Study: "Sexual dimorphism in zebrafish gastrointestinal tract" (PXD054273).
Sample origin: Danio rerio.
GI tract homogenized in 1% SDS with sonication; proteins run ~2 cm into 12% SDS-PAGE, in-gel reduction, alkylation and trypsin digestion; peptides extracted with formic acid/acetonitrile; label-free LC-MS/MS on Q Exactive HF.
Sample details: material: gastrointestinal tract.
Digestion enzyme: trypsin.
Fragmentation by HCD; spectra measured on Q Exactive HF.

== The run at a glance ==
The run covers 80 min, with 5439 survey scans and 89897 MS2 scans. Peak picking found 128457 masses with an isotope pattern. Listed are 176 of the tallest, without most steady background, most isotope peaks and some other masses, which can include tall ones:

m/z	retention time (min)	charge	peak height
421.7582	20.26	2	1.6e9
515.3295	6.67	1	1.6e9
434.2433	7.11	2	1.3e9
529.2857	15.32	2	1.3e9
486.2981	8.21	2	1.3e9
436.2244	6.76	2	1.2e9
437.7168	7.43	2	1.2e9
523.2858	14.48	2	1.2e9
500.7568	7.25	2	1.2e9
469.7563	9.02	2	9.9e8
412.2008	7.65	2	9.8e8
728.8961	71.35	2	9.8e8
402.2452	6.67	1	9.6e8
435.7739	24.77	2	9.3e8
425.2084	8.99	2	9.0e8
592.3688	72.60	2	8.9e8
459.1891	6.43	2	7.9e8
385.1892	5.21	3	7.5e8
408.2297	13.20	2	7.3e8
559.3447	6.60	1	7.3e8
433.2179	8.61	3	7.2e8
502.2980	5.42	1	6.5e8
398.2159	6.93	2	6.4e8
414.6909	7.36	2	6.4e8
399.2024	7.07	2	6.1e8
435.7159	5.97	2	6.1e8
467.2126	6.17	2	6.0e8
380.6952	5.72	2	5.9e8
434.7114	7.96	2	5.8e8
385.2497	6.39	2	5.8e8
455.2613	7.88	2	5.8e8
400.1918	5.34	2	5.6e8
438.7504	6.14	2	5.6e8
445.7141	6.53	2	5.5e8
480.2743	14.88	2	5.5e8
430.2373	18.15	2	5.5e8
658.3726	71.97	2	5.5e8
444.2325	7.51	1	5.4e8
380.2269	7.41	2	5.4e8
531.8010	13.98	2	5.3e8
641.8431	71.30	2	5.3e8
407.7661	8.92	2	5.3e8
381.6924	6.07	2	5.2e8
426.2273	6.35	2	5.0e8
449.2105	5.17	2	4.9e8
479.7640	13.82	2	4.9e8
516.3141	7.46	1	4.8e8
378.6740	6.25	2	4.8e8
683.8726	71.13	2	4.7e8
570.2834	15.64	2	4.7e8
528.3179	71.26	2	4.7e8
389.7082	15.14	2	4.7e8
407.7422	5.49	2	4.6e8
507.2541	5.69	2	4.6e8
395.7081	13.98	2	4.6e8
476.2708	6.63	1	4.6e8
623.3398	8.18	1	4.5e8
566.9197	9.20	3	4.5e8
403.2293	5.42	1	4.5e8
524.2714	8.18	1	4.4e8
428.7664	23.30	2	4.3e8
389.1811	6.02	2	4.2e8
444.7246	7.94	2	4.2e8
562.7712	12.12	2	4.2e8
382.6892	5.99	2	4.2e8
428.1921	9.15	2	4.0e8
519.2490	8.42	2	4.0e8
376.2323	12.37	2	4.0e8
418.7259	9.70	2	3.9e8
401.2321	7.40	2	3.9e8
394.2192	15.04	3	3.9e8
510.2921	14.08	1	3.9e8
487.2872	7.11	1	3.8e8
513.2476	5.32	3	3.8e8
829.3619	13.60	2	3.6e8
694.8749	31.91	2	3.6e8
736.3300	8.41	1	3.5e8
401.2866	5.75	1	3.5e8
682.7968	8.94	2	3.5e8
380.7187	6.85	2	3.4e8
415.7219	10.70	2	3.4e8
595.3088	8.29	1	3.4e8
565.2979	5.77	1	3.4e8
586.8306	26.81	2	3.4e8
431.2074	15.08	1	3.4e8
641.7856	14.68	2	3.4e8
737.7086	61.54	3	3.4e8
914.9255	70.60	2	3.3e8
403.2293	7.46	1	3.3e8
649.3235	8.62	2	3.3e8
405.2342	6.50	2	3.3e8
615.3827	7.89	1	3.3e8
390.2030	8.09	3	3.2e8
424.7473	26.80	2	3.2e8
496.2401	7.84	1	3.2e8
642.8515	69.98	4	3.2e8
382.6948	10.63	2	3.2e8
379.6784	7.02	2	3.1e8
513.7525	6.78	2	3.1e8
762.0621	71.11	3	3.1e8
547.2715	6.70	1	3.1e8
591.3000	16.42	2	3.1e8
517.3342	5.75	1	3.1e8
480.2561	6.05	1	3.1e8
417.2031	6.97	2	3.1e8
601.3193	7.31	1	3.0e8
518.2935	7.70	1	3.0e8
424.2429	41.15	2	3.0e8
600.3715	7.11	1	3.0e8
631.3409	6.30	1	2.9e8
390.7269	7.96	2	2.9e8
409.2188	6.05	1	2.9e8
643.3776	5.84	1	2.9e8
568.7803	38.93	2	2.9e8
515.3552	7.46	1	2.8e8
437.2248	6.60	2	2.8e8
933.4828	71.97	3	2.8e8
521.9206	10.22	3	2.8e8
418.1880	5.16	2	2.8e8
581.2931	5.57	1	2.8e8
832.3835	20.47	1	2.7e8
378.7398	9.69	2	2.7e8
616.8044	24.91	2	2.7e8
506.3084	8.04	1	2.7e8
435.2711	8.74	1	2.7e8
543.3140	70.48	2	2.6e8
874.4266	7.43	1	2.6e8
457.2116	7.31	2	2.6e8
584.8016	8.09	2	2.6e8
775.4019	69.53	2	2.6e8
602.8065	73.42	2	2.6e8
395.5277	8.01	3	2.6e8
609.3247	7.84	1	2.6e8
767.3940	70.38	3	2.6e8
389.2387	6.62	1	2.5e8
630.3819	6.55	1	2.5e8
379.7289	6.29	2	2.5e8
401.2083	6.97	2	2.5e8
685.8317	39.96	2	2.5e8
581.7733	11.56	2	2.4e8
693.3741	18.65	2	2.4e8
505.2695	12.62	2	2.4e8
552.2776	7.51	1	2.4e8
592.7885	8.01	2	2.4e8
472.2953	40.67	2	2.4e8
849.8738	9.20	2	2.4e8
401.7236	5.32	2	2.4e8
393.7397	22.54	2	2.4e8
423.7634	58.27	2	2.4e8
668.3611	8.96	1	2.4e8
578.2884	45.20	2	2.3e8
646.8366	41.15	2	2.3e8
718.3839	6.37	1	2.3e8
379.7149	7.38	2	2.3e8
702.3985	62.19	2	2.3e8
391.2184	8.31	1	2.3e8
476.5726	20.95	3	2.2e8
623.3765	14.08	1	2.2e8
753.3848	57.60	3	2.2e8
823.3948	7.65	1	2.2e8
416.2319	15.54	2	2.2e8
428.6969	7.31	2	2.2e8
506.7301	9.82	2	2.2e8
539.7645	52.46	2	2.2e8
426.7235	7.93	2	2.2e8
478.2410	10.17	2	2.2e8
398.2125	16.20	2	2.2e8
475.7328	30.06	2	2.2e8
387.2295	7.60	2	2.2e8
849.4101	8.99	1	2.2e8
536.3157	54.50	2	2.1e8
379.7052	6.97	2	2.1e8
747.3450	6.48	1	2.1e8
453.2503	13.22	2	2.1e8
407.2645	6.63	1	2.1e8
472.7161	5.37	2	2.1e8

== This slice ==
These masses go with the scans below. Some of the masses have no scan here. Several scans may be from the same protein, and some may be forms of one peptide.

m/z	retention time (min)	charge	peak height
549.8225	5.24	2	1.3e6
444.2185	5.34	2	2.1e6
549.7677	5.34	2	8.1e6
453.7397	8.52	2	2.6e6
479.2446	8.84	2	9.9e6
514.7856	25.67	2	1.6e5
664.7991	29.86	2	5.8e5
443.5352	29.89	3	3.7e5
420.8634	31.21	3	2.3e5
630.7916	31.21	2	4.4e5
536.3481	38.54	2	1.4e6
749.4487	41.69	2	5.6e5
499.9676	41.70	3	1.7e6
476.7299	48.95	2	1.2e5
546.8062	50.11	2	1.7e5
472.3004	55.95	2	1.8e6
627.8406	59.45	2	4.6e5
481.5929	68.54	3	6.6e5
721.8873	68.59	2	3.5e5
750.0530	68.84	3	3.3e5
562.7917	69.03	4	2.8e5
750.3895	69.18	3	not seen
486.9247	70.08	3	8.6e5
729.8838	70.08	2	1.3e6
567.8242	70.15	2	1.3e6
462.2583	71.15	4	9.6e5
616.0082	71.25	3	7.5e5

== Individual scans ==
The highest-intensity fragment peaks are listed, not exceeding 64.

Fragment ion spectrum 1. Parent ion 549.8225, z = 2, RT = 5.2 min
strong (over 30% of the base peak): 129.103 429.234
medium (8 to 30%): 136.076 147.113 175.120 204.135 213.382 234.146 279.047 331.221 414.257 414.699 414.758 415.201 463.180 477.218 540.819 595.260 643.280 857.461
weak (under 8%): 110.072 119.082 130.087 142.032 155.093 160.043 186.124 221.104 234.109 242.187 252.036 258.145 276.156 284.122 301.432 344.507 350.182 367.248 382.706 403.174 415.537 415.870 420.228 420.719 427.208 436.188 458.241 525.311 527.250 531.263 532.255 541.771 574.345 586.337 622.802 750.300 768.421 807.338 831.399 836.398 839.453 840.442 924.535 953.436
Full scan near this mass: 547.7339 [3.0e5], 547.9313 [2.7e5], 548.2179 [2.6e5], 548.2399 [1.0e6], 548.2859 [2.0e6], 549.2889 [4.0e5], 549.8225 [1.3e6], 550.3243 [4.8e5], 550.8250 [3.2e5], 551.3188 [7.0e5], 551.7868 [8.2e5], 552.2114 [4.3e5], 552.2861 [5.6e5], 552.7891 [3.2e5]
What each peak is:
y1 +R 175.120
y2 +R 331.221
y4 +KD 574.345
y7 +PAD 857.461
y7++ 429.234
b2 +LK 242.187
b7 768.421
b8 +R 924.535
y7-H2O 839.453
y7-NH3 840.442
y7-H2O++ 420.228
y7-NH3++ 420.719
parent-H2O++ 540.819
internal-PADKD 527.250
Peptide candidates: {"LKPADKDRR": 0.40}

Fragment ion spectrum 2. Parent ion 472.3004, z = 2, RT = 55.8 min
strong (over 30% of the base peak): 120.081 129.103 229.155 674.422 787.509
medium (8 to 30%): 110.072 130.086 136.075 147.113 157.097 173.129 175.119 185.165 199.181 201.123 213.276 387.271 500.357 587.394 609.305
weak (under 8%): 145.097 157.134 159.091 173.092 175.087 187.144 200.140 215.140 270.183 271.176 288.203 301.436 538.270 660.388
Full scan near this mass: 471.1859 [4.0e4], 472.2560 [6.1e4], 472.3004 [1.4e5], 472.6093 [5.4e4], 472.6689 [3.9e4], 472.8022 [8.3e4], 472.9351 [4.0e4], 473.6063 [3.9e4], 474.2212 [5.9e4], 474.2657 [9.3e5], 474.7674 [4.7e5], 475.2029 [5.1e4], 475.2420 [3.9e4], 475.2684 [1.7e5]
What each peak is:
y1 +R 175.119
y2 +L 288.203
y3 +V 387.271
y4 +L 500.357
y5 +S 587.394
y6 +S 674.422
y7 +I 787.509
b2 +GV 157.097
b3 +I 270.183
y2-NH3 271.176
a2 129.103
internal-IS-CO 173.129
internal-IS 201.123
Peptide candidates: {"GVISSLVLR": 0.99}

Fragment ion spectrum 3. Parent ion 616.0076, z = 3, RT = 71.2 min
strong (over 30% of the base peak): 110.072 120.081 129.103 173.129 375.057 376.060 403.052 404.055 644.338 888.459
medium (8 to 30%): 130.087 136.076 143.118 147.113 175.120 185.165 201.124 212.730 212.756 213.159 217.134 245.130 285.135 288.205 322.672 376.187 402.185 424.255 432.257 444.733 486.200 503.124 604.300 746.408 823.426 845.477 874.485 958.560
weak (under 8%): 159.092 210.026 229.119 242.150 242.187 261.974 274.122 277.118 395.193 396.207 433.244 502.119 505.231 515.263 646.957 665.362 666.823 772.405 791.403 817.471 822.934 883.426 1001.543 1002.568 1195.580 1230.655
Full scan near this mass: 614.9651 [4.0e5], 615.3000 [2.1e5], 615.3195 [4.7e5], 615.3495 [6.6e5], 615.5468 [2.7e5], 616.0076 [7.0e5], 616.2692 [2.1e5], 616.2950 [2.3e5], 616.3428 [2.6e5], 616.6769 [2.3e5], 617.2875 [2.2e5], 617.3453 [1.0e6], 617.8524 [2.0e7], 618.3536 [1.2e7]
What each peak is:
y1 +R 175.120
y3 +KE 432.257
y5 +PD 644.338
y5++ 322.672
y6 +F 791.403
y6++ 396.207
y7 +P 888.459
y7++ 444.733
y8 +I 1001.543
b2 +LK 242.187
b6 746.408
b7 +V 845.477
b8 +I 958.560
internal-DLF 376.187
internal-DLFE 505.231
imm F 120.081
Peptide candidates: {"LKDLFEVIPFPDKER": 0.99}

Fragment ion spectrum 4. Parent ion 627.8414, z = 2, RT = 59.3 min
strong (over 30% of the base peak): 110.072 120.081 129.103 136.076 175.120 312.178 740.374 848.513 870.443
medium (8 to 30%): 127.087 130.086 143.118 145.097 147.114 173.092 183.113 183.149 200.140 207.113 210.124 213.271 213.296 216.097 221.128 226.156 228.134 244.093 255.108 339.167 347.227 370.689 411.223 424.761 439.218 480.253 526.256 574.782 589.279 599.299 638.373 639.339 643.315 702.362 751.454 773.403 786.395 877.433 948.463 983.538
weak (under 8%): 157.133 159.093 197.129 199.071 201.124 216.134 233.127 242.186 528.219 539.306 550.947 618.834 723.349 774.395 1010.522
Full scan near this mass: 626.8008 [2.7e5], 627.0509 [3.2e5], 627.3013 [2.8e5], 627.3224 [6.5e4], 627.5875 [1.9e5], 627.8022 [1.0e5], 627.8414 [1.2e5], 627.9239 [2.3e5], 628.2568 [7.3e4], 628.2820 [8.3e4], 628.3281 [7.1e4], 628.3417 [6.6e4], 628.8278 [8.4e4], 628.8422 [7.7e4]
What each peak is:
y1 +K 147.114
y3 +YT 411.223
y4 +D 526.256
y5 +L 639.339
y6 +F 786.395
b2 +QV 228.134
y1-H2O 129.103
y1-NH3 130.086
y8-NH3 1010.522
b2-H2O 210.124
b3-NH3 339.167
a2 200.140
parent-H2O++ 618.834
imm F 120.081
imm Y 136.076
Peptide candidates: {"QVQIFLDYTK": 0.99}

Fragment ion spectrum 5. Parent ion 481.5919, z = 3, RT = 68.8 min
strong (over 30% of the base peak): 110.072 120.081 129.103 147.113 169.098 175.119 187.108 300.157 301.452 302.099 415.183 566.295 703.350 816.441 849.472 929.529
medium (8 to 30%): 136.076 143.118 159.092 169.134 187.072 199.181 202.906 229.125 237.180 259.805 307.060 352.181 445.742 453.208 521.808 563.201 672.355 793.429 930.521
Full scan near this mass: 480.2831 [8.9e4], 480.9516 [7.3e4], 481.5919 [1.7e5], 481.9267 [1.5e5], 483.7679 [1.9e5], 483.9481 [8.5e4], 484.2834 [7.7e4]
What each peak is:
y1 +R 175.119
y3 +YD 453.208
y4 +L 566.295
y5 +H 703.350
y5++ 352.181
y6 +L 816.441
y7 +L 929.529
y8++ +I 521.808
y11++ +DGE 672.355
a2 187.108
internal-GE 187.072
internal-GEI 300.157
internal-DGE 302.099
internal-DGEI 415.183
imm H 110.072
imm Y 136.076
Peptide candidates: {"VDGEILLHLYDR": 0.99}

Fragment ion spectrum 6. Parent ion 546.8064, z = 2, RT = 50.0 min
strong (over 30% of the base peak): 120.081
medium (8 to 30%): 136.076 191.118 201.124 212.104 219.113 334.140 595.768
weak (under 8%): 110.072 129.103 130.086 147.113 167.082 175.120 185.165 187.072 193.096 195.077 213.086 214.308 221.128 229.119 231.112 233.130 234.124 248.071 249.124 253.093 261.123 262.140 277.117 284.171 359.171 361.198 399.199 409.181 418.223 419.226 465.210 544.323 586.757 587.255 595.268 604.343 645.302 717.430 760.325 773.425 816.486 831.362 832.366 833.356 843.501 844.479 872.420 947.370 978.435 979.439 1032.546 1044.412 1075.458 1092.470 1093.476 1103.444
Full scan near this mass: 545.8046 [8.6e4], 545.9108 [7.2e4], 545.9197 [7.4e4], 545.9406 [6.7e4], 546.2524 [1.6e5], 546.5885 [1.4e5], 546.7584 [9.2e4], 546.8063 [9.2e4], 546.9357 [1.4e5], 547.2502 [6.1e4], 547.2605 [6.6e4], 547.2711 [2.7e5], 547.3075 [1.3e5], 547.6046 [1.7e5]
What each peak is:
y1 +K 147.113
y7 844.479
b2 +FT 249.124
y1-H2O 129.103
y1-NH3 130.086
b2-H2O 231.112
b3-H2O 359.171
a2 221.128
imm F 120.081
Peptide candidates: {"FTQLSQLQK": 0.60}

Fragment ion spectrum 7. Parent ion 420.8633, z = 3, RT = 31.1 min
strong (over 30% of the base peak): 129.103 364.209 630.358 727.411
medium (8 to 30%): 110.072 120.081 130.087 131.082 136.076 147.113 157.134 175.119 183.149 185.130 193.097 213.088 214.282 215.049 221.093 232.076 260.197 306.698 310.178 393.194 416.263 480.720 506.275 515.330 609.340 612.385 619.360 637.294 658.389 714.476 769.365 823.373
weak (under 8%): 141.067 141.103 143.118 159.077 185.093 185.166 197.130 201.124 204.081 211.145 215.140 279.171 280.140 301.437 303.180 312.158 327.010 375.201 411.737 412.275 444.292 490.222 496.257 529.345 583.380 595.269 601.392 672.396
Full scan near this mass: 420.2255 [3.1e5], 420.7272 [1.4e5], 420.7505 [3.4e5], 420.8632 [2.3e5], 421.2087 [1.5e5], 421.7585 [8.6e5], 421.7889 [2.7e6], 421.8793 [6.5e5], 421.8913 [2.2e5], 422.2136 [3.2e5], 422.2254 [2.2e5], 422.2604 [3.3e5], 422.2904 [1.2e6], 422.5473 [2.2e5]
What each peak is:
y1 +R 175.119
y3 +AE 375.201
y4 +D 490.222
y5 +F 637.294
y6 +W 823.373
y7++ +H 480.720
y10++ +SAA 595.269
b2 +AS 159.077
b2-H2O 141.067
a2 131.082
imm H 110.072
imm F 120.081
Peptide candidates: {"ASAAHWFDAER": 0.99}

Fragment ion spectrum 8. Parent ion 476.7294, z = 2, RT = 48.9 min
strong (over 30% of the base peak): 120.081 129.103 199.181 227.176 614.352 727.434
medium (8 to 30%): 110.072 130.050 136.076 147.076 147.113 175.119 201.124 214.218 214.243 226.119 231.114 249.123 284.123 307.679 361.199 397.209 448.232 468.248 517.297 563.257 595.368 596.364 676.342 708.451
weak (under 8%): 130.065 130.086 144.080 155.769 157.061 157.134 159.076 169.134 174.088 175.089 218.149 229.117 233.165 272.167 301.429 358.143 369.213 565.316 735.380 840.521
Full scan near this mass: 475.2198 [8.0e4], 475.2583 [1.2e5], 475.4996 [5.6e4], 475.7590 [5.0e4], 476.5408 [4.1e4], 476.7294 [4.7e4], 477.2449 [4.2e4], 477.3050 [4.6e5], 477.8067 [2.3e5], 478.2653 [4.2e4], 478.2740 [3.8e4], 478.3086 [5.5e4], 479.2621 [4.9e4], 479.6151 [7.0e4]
What each peak is:
y1 +R 175.119
y2 +W 361.199
y3 +S 448.232
y4 +D 563.257
y5 +I 676.342
a2 249.123
imm F 120.081
Peptide candidates: {"EFIDSWR": 0.50, "EFLDSWR": 0.50}
Leucine and isoleucine cannot be told apart here.

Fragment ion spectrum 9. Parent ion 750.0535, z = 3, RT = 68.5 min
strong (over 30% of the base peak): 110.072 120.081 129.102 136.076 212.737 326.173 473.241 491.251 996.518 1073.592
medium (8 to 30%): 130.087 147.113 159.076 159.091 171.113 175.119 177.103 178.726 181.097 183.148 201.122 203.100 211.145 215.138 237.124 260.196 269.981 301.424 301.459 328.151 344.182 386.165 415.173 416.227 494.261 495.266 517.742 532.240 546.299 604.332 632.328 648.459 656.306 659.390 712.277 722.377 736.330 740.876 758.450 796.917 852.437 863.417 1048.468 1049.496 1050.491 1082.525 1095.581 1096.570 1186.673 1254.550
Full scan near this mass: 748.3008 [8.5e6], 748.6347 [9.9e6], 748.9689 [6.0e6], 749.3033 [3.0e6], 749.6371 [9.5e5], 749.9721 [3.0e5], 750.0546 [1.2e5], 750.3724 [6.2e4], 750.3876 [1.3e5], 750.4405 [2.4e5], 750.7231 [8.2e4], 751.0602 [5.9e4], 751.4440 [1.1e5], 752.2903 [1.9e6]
What each peak is:
y1 +R 175.119
y5 546.299
y6 +L 659.390
y7 +V 758.450
y10 +TDV 1073.592
y11 +L 1186.673
y15++ 796.917
b3 +YNH 415.173
b5 +LQ 656.306
y16-NH3++ 852.437
b6-NH3 736.330
imm H 110.072
imm Y 136.076
Peptide candidates: {"YNHLQPGDHLTDVVLNLSGR": 0.90}

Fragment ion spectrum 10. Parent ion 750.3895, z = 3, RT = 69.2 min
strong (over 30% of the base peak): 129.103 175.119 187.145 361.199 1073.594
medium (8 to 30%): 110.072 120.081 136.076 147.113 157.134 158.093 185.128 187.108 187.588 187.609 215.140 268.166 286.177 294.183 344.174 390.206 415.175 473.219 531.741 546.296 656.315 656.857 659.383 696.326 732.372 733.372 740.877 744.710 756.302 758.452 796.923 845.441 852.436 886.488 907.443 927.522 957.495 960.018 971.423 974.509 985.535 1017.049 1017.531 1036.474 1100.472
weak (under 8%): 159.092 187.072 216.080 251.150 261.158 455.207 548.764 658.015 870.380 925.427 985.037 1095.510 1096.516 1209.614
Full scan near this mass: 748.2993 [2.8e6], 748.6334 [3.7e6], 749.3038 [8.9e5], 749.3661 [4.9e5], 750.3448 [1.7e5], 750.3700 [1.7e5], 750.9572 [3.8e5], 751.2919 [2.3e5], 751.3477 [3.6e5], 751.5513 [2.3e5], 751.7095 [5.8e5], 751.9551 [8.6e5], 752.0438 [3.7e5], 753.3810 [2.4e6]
What each peak is:
y1 +R 175.119
y5 546.296
y6 +L 659.383
y7 +V 758.452
y10 +TDV 1073.594
y15++ 796.923
b3 +YNH 415.175
b5 +LQ 656.315
b9++ 531.741
b12++ +LTD 696.326
y1-NH3 158.093
y16-NH3++ 852.436
imm H 110.072
imm Y 136.076
Peptide candidates: {"YNHLQPGDHLTDVVLNLSGR at M+1": 0.99}

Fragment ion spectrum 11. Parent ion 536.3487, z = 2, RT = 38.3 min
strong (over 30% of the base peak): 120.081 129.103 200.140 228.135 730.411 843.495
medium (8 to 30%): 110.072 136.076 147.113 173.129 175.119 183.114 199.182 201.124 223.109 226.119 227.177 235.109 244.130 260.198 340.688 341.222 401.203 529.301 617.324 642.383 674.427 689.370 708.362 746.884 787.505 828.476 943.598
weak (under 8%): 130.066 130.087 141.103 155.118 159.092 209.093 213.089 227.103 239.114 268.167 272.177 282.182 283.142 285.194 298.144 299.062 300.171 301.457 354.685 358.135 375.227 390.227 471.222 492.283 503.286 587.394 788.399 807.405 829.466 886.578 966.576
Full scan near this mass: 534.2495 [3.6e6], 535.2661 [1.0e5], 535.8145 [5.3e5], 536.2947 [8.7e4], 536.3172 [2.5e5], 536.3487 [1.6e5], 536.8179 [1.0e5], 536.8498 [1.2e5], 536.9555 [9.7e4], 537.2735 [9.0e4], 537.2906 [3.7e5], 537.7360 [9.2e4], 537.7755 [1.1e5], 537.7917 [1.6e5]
Relative to scan 2, this peptide measures about 128.10 Da heavier. Shared peaks include that scan's y1, y5, y6 and y7. Moved by the same mass: that scan's b2 to 285.194 (b3 here).
What each peak is:
y1 +R 175.119
y5 587.394
y6 +S 674.427
y7 +I 787.505
y8 +V 886.578
y9 +G 943.598
b3 +KGV 285.194
b3-NH3 268.167
Peptide candidates: {"KGVISSLVLR": 0.90}

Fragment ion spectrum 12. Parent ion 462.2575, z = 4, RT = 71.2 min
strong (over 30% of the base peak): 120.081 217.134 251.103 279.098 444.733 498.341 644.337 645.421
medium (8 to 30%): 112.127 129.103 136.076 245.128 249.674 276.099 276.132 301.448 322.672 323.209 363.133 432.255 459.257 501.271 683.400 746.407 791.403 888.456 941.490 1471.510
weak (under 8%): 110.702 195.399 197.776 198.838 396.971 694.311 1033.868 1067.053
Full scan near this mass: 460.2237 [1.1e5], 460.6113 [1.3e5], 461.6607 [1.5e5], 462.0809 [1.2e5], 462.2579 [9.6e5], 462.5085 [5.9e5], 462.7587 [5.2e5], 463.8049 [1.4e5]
Same neutral mass as scan 3, at another charge and at about the same time. The peaks in common include that scan's b6, y3, y5, y5++, y6, y7 and y7++.
What each peak is:
y3 +KER 432.255
y5 +PD 644.337
y5++ 322.672
y6 +F 791.403
y7 +P 888.456
y7++ 444.733
y8++ +I 501.271
b6 746.407
imm F 120.081
Peptide candidates: {"LKDLFEVIPFPDKER": 0.90}

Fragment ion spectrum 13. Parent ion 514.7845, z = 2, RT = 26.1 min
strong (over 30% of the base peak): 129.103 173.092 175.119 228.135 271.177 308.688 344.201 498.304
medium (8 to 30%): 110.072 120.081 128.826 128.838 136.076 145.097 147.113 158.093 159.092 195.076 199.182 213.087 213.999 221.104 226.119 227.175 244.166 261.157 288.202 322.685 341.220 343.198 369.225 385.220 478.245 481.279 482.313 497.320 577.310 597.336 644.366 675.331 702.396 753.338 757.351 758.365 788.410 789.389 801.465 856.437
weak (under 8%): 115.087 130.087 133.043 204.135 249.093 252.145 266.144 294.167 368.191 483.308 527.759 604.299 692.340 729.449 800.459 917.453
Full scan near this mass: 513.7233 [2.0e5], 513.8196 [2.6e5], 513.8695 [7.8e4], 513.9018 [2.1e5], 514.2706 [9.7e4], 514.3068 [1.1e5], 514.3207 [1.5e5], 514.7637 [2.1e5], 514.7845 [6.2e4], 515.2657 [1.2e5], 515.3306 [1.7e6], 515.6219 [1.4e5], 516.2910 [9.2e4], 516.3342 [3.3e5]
What each peak is: none made
Peptide candidates: no peptide assigned

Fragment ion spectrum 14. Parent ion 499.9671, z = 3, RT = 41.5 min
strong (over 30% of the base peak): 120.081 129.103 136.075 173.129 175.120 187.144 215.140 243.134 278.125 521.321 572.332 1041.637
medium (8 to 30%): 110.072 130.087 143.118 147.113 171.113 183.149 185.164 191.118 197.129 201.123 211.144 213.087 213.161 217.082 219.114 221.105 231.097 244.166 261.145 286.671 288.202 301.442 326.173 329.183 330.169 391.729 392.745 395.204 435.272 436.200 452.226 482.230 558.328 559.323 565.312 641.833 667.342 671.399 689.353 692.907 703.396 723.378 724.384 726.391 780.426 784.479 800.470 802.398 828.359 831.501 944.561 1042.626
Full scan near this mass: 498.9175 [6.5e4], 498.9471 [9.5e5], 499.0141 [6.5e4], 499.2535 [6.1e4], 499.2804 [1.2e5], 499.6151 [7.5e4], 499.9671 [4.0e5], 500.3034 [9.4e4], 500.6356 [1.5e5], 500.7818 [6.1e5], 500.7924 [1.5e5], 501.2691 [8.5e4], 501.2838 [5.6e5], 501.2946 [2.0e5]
What each peak is:
y1 +K 147.113
y6 703.396
y7 +K 831.501
y8 +I 944.561
y9 +P 1041.637
y9++ 521.321
y12++ +ETI 692.907
b2 +IE 243.134
y1-H2O 129.103
y1-NH3 130.087
b3-H2O 326.173
a2 215.140
internal-QLS 329.183
Peptide candidates: {"IETIPIKEQLSVK": 0.99}
Probable second peptide in the scan: TDLVHFIR (2+), giving y1 175.120, b2 217.082, y2 288.202, b3 330.169, y3 435.272, y4 572.332, y5 671.399, y6 784.479

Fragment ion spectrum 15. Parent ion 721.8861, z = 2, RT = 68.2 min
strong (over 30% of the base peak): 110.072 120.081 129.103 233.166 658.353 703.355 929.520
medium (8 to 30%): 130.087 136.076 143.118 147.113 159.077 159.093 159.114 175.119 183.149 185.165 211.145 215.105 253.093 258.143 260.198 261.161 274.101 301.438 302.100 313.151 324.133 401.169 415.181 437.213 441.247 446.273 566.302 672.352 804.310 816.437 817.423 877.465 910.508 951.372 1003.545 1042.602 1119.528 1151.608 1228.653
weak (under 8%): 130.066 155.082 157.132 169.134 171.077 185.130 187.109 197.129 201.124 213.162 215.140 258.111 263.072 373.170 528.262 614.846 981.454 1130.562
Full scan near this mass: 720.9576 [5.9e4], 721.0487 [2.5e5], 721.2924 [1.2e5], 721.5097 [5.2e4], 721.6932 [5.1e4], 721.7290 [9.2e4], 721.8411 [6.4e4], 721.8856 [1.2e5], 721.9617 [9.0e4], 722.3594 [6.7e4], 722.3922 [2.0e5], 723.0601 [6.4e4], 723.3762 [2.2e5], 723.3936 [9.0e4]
Same neutral mass as scan 5, in a different charge state. Shared peaks include scan 5's y1, y4, y5, y6, y7 and y11++.
What each peak is:
y1 +R 175.119
y4 +LYD 566.302
y5 +H 703.355
y6 +L 816.437
y7 +L 929.520
y8 +I 1042.602
y10 +GE 1228.653
y10++ 614.846
y11++ +D 672.352
b2 +VD 215.105
b4 +GE 401.169
b8 877.465
a2 187.109
a4 373.170
internal-DGE 302.100
internal-DGEI 415.181
imm H 110.072
imm Y 136.076
Peptide candidates: {"VDGEILLHLYDR": 0.99}

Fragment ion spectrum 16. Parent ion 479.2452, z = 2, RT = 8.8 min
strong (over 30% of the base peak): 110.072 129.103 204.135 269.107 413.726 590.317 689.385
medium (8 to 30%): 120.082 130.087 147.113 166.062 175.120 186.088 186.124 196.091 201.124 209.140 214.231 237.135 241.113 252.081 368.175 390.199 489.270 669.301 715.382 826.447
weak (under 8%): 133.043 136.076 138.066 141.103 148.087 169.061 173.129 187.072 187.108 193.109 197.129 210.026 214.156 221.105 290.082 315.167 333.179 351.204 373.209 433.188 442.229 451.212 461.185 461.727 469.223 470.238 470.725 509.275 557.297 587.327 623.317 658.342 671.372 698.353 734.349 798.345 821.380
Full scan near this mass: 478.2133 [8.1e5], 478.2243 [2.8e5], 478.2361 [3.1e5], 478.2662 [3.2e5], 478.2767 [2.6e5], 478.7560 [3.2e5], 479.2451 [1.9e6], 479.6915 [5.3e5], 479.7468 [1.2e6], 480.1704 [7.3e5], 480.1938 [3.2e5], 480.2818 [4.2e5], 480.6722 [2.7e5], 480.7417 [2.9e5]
What each peak is:
y1 +K 147.113
y2 +G 204.135
y3 +E 333.179
y4 +G 390.199
y5 +V 489.270
y6 +T 590.317
y7 +V 689.385
y8 +H 826.447
y8++ 413.726
b2 +MH 269.107
b3 +V 368.175
b4 +T 469.223
y1-H2O 129.103
y1-NH3 130.087
y2-H2O 186.124
y2-NH3 187.108
y3-H2O 315.167
y7-H2O 671.372
b4-H2O 451.212
a2 241.113
parent-H2O++ 470.238
internal-GE-H2O 169.061
internal-VT-CO 173.129
internal-GE 187.072
internal-VT 201.124
internal-HV-CO 209.140
internal-HV 237.135
imm H 110.072
Peptide candidates: {"MHVTVGEGK": 0.99}
Probable second peptide in the scan: C(+57.02)EC(+57.02)SAGFK (2+), giving b2 290.082, y3 351.204, y5 509.275, y6 669.301, y7 798.345

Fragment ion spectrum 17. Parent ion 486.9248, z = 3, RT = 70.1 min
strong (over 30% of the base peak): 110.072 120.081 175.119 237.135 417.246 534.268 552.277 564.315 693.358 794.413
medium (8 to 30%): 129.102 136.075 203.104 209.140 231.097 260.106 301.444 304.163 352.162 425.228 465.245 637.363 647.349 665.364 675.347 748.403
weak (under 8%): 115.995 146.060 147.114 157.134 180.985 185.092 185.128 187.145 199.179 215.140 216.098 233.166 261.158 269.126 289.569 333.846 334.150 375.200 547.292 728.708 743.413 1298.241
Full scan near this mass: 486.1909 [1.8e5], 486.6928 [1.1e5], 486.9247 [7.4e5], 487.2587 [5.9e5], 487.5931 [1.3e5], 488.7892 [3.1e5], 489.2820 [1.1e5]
What each peak is:
y1 +R 175.119
y2 +E 304.163
y3 +I 417.246
y4 +F 564.315
y5 +E 693.358
y6 +T 794.413
b2 +HV 237.135
b3 +D 352.162
b4 +L 465.245
b5 +S 552.277
b6 +L 665.364
y4-NH3 547.292
y5-H2O 675.347
b3-H2O 334.150
b5-H2O 534.268
b6-H2O 647.349
b7-H2O 748.403
a2 209.140
a6 637.363
internal-LT-CO 187.145
internal-TE-CO 203.104
internal-LT 215.140
internal-TE 231.097
internal-FI-CO 233.166
internal-FI 261.158
imm H 110.072
imm F 120.081
Peptide candidates: {"HVDLSLTEFIER": 0.99}

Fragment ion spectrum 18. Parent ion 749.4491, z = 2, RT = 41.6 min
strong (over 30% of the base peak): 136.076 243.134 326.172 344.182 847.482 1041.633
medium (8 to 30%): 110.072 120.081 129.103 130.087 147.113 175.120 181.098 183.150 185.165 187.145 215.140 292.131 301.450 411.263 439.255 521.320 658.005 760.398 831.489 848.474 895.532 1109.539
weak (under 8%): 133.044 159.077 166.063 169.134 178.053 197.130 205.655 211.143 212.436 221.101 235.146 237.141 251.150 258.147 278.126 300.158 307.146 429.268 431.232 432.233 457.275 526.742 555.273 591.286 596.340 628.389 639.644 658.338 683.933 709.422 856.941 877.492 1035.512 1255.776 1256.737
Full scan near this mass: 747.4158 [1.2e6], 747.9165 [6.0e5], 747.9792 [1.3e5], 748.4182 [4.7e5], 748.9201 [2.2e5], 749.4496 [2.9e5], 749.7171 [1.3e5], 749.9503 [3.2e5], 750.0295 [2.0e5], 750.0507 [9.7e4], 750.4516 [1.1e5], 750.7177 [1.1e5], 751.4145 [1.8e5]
The same neutral mass as scan 14, in a different charge state and at about the same time. Recurring here: scan 14's b2, y1, y7, y9 and y9++.
What each peak is:
y1 +K 147.113
y7 831.489
y9 +PI 1041.633
y9++ 521.320
y11++ +TI 628.389
b2 +IE 243.134
b3 +T 344.182
y1-H2O 129.103
y1-NH3 130.087
y4-NH3 429.268
b3-H2O 326.172
b4-H2O 439.255
a2 215.140
internal-IP-CO 183.150
internal-IP 211.143
internal-KE 258.147
internal-PIKEQ 596.340
internal-PIKEQL 709.422
Peptide candidates: {"IETIPIKEQLSVK": 0.90}

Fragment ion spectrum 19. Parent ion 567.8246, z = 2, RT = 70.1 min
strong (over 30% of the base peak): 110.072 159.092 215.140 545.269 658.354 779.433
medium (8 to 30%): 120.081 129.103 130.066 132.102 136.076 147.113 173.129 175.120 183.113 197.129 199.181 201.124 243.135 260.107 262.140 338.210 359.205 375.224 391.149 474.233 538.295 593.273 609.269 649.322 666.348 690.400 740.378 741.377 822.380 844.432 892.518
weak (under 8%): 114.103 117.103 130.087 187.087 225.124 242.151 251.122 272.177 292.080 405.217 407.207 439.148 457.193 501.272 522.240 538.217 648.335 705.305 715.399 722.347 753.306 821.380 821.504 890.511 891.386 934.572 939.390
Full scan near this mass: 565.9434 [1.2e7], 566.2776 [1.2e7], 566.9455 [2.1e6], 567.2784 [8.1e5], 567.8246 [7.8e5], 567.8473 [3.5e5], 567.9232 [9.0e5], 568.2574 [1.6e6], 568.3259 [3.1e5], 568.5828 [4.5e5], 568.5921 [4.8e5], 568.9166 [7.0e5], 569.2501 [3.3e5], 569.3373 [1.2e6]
What each peak is:
y1 +K 147.113
y2 +D 262.140
y3 +L 375.224
y5 +QY 666.348
y6 +L 779.433
y7 +I 892.518
b2 +EL 243.135
y1-H2O 129.103
y1-NH3 130.087
y5-H2O 648.335
y5-NH3 649.322
b2-H2O 225.124
b3-H2O 338.210
a2 215.140
internal-LQY 405.217
imm Y 136.076
Peptide candidates: {"ELILQYLDK": 0.99}

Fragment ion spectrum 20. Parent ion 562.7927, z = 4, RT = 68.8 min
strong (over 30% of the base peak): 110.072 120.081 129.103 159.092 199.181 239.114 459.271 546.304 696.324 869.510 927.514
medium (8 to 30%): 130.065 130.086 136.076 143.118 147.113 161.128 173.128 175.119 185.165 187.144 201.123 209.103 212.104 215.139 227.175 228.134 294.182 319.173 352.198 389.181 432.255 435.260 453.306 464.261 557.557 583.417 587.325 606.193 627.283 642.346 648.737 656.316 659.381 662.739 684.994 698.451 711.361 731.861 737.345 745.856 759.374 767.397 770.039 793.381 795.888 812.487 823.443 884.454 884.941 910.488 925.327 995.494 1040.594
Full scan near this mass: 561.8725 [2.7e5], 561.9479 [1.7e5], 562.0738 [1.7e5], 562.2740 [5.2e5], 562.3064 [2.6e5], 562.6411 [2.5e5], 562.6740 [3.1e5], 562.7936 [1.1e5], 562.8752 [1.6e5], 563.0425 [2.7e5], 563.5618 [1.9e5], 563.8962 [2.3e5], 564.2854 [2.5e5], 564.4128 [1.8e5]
Same neutral mass as scan 9, in a different charge state and at about the same time. The peaks in common include scan 9's b5, y1, y5 and y6.
What each peak is:
y1 +R 175.119
y3 +SG 319.173
y4 +L 432.255
y5 +N 546.304
y6 +L 659.381
b5 656.316
b12++ 696.324
b13++ +V 745.856
y6-NH3 642.346
y13-NH3++ 711.361
b13-NH3++ 737.345
internal-HLT 352.198
imm H 110.072
imm Y 136.076
Peptide candidates: {"YNHLQPGDHLTDVVLNLSGR": 0.90}

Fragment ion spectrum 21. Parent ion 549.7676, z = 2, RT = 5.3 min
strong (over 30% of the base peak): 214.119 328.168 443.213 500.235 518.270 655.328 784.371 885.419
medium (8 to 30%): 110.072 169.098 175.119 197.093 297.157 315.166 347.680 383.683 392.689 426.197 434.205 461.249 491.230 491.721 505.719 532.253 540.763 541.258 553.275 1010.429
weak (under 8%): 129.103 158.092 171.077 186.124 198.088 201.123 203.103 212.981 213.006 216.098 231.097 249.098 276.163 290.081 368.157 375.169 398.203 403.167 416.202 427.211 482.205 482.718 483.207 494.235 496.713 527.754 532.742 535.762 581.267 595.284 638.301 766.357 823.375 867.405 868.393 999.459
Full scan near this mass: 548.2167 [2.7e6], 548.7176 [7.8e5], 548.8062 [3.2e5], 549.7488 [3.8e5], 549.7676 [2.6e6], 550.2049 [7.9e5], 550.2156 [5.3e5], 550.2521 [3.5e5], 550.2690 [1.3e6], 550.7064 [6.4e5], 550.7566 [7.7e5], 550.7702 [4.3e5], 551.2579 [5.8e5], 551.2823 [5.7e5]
What each peak is:
y1 +R 175.119
y4 +GQT 461.249
y5 +G 518.270
y6 +H 655.328
y6++ 328.168
y7 +E 784.371
y7++ 392.689
y8 +T 885.419
y8++ 443.213
y9 +N 999.459
y9++ 500.235
b2 +VN 214.119
b3 +T 315.166
b5 +EH 581.267
b8 +GGQ 823.375
y1-NH3 158.092
y7-H2O 766.357
y7-H2O++ 383.683
y8-H2O 867.405
y8-NH3 868.393
y8-H2O++ 434.205
y9-H2O++ 491.230
y9-NH3++ 491.721
b2-NH3 197.093
b3-H2O 297.157
b4-H2O 426.197
a2 186.124
a5 553.275
parent-H2O++ 540.763
parent-NH3++ 541.258
internal-NT-H2O 198.088
internal-TE-CO 203.103
internal-NT 216.098
internal-TE 231.097
internal-TEH 368.157
imm H 110.072
Peptide candidates: {"VNTEHGGQTR": 0.99}

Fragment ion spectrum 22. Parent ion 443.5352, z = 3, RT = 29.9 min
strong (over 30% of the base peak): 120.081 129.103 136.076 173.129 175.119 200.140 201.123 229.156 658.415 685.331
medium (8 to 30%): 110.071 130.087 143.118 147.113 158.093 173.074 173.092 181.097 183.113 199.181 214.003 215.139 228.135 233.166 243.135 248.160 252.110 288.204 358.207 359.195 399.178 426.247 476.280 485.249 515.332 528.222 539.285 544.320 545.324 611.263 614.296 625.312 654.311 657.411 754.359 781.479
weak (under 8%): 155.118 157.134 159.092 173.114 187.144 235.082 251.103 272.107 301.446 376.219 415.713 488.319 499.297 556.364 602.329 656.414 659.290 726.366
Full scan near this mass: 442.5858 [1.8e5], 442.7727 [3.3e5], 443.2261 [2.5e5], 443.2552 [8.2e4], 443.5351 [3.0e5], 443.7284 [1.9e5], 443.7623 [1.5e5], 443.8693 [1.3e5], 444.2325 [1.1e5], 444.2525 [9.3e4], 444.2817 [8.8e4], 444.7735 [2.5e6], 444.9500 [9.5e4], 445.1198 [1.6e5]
What each peak is:
y1 +K 147.113
y2 +T 248.160
y3 +Q 376.219
y4 +Y 539.285
y5 +D 654.311
b2 +NH 252.110
b3 +F 399.178
b4 +E 528.222
y1-H2O 129.103
y1-NH3 130.087
y3-H2O 358.207
y3-NH3 359.195
b2-NH3 235.082
imm H 110.071
imm F 120.081
imm Y 136.076
Peptide candidates: {"NHFEFDYQTK": 0.99}

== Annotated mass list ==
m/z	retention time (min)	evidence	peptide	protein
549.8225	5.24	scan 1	LKPADKDRR (only a guess)	prkcaa, if the peptide is right
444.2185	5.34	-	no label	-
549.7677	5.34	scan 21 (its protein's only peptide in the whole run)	VNTEHGGQTR	wu:fc14d01 (rests on one peptide)
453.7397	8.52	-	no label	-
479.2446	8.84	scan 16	MHVTVGEGK	prkcaa
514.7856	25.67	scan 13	no label	-
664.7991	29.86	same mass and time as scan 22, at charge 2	NHFEFDYQTK	asns
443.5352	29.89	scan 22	NHFEFDYQTK	asns
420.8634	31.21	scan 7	ASAAHWFDAER	si:ch211-31o18.2
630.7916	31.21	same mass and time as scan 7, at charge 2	ASAAHWFDAER	si:ch211-31o18.2
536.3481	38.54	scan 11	KGVISSLVLR	slc28a1
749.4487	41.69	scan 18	IETIPIKEQLSVK	si:ch211-31o18.2
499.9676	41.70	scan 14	IETIPIKEQLSVK	si:ch211-31o18.2
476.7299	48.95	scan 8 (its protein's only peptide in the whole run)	EFIDSWR (I or L uncertain)	dnah9l (rests on one peptide)
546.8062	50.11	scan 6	FTQLSQLQK (uncertain)	-
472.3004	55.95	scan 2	GVISSLVLR	slc28a1
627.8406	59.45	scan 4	QVQIFLDYTK	slc28a1
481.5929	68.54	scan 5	VDGEILLHLYDR	asns
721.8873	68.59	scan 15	VDGEILLHLYDR	asns
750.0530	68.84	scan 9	YNHLQPGDHLTDVVLNLSGR	kars1
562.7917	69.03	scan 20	YNHLQPGDHLTDVVLNLSGR	kars1
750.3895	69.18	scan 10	YNHLQPGDHLTDVVLNLSGR at M+1	kars1
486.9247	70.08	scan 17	HVDLSLTEFIER	kars1
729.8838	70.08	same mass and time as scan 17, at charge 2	HVDLSLTEFIER	kars1
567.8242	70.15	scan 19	ELILQYLDK	si:ch211-31o18.2
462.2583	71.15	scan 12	LKDLFEVIPFPDKER	si:ch211-31o18.2
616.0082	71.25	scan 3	LKDLFEVIPFPDKER	si:ch211-31o18.2

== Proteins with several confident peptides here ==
- Scans 2, 4 and 11: 3 peptides of Sodium/nucleoside cotransporter 1 isoform X1 (slc28a1, A0AC58HUD0). These scans cover residues 235-244 and 558-567 of its 655 residues.
- Scans 3, 7, 12, 14, 18 and 19: 4 peptides of Novel protein (si:ch211-31o18.2, Q1LYQ0). These scans cover residues 28-36, 111-121 and 182-209 of its 271 residues.
- Scans 5, 15 and 22: 2 peptides of Asparagine synthetase [glutamine-hydrolyzing] (asns, A3KQK2). These scans cover residues 86-107 of its 560 residues.
- Scans 9, 10, 17 and 20: 2 peptides of Lysine--tRNA ligase isoform X1 (kars1, A0AC58FXH6). These scans cover residues 113-144 of its 602 residues.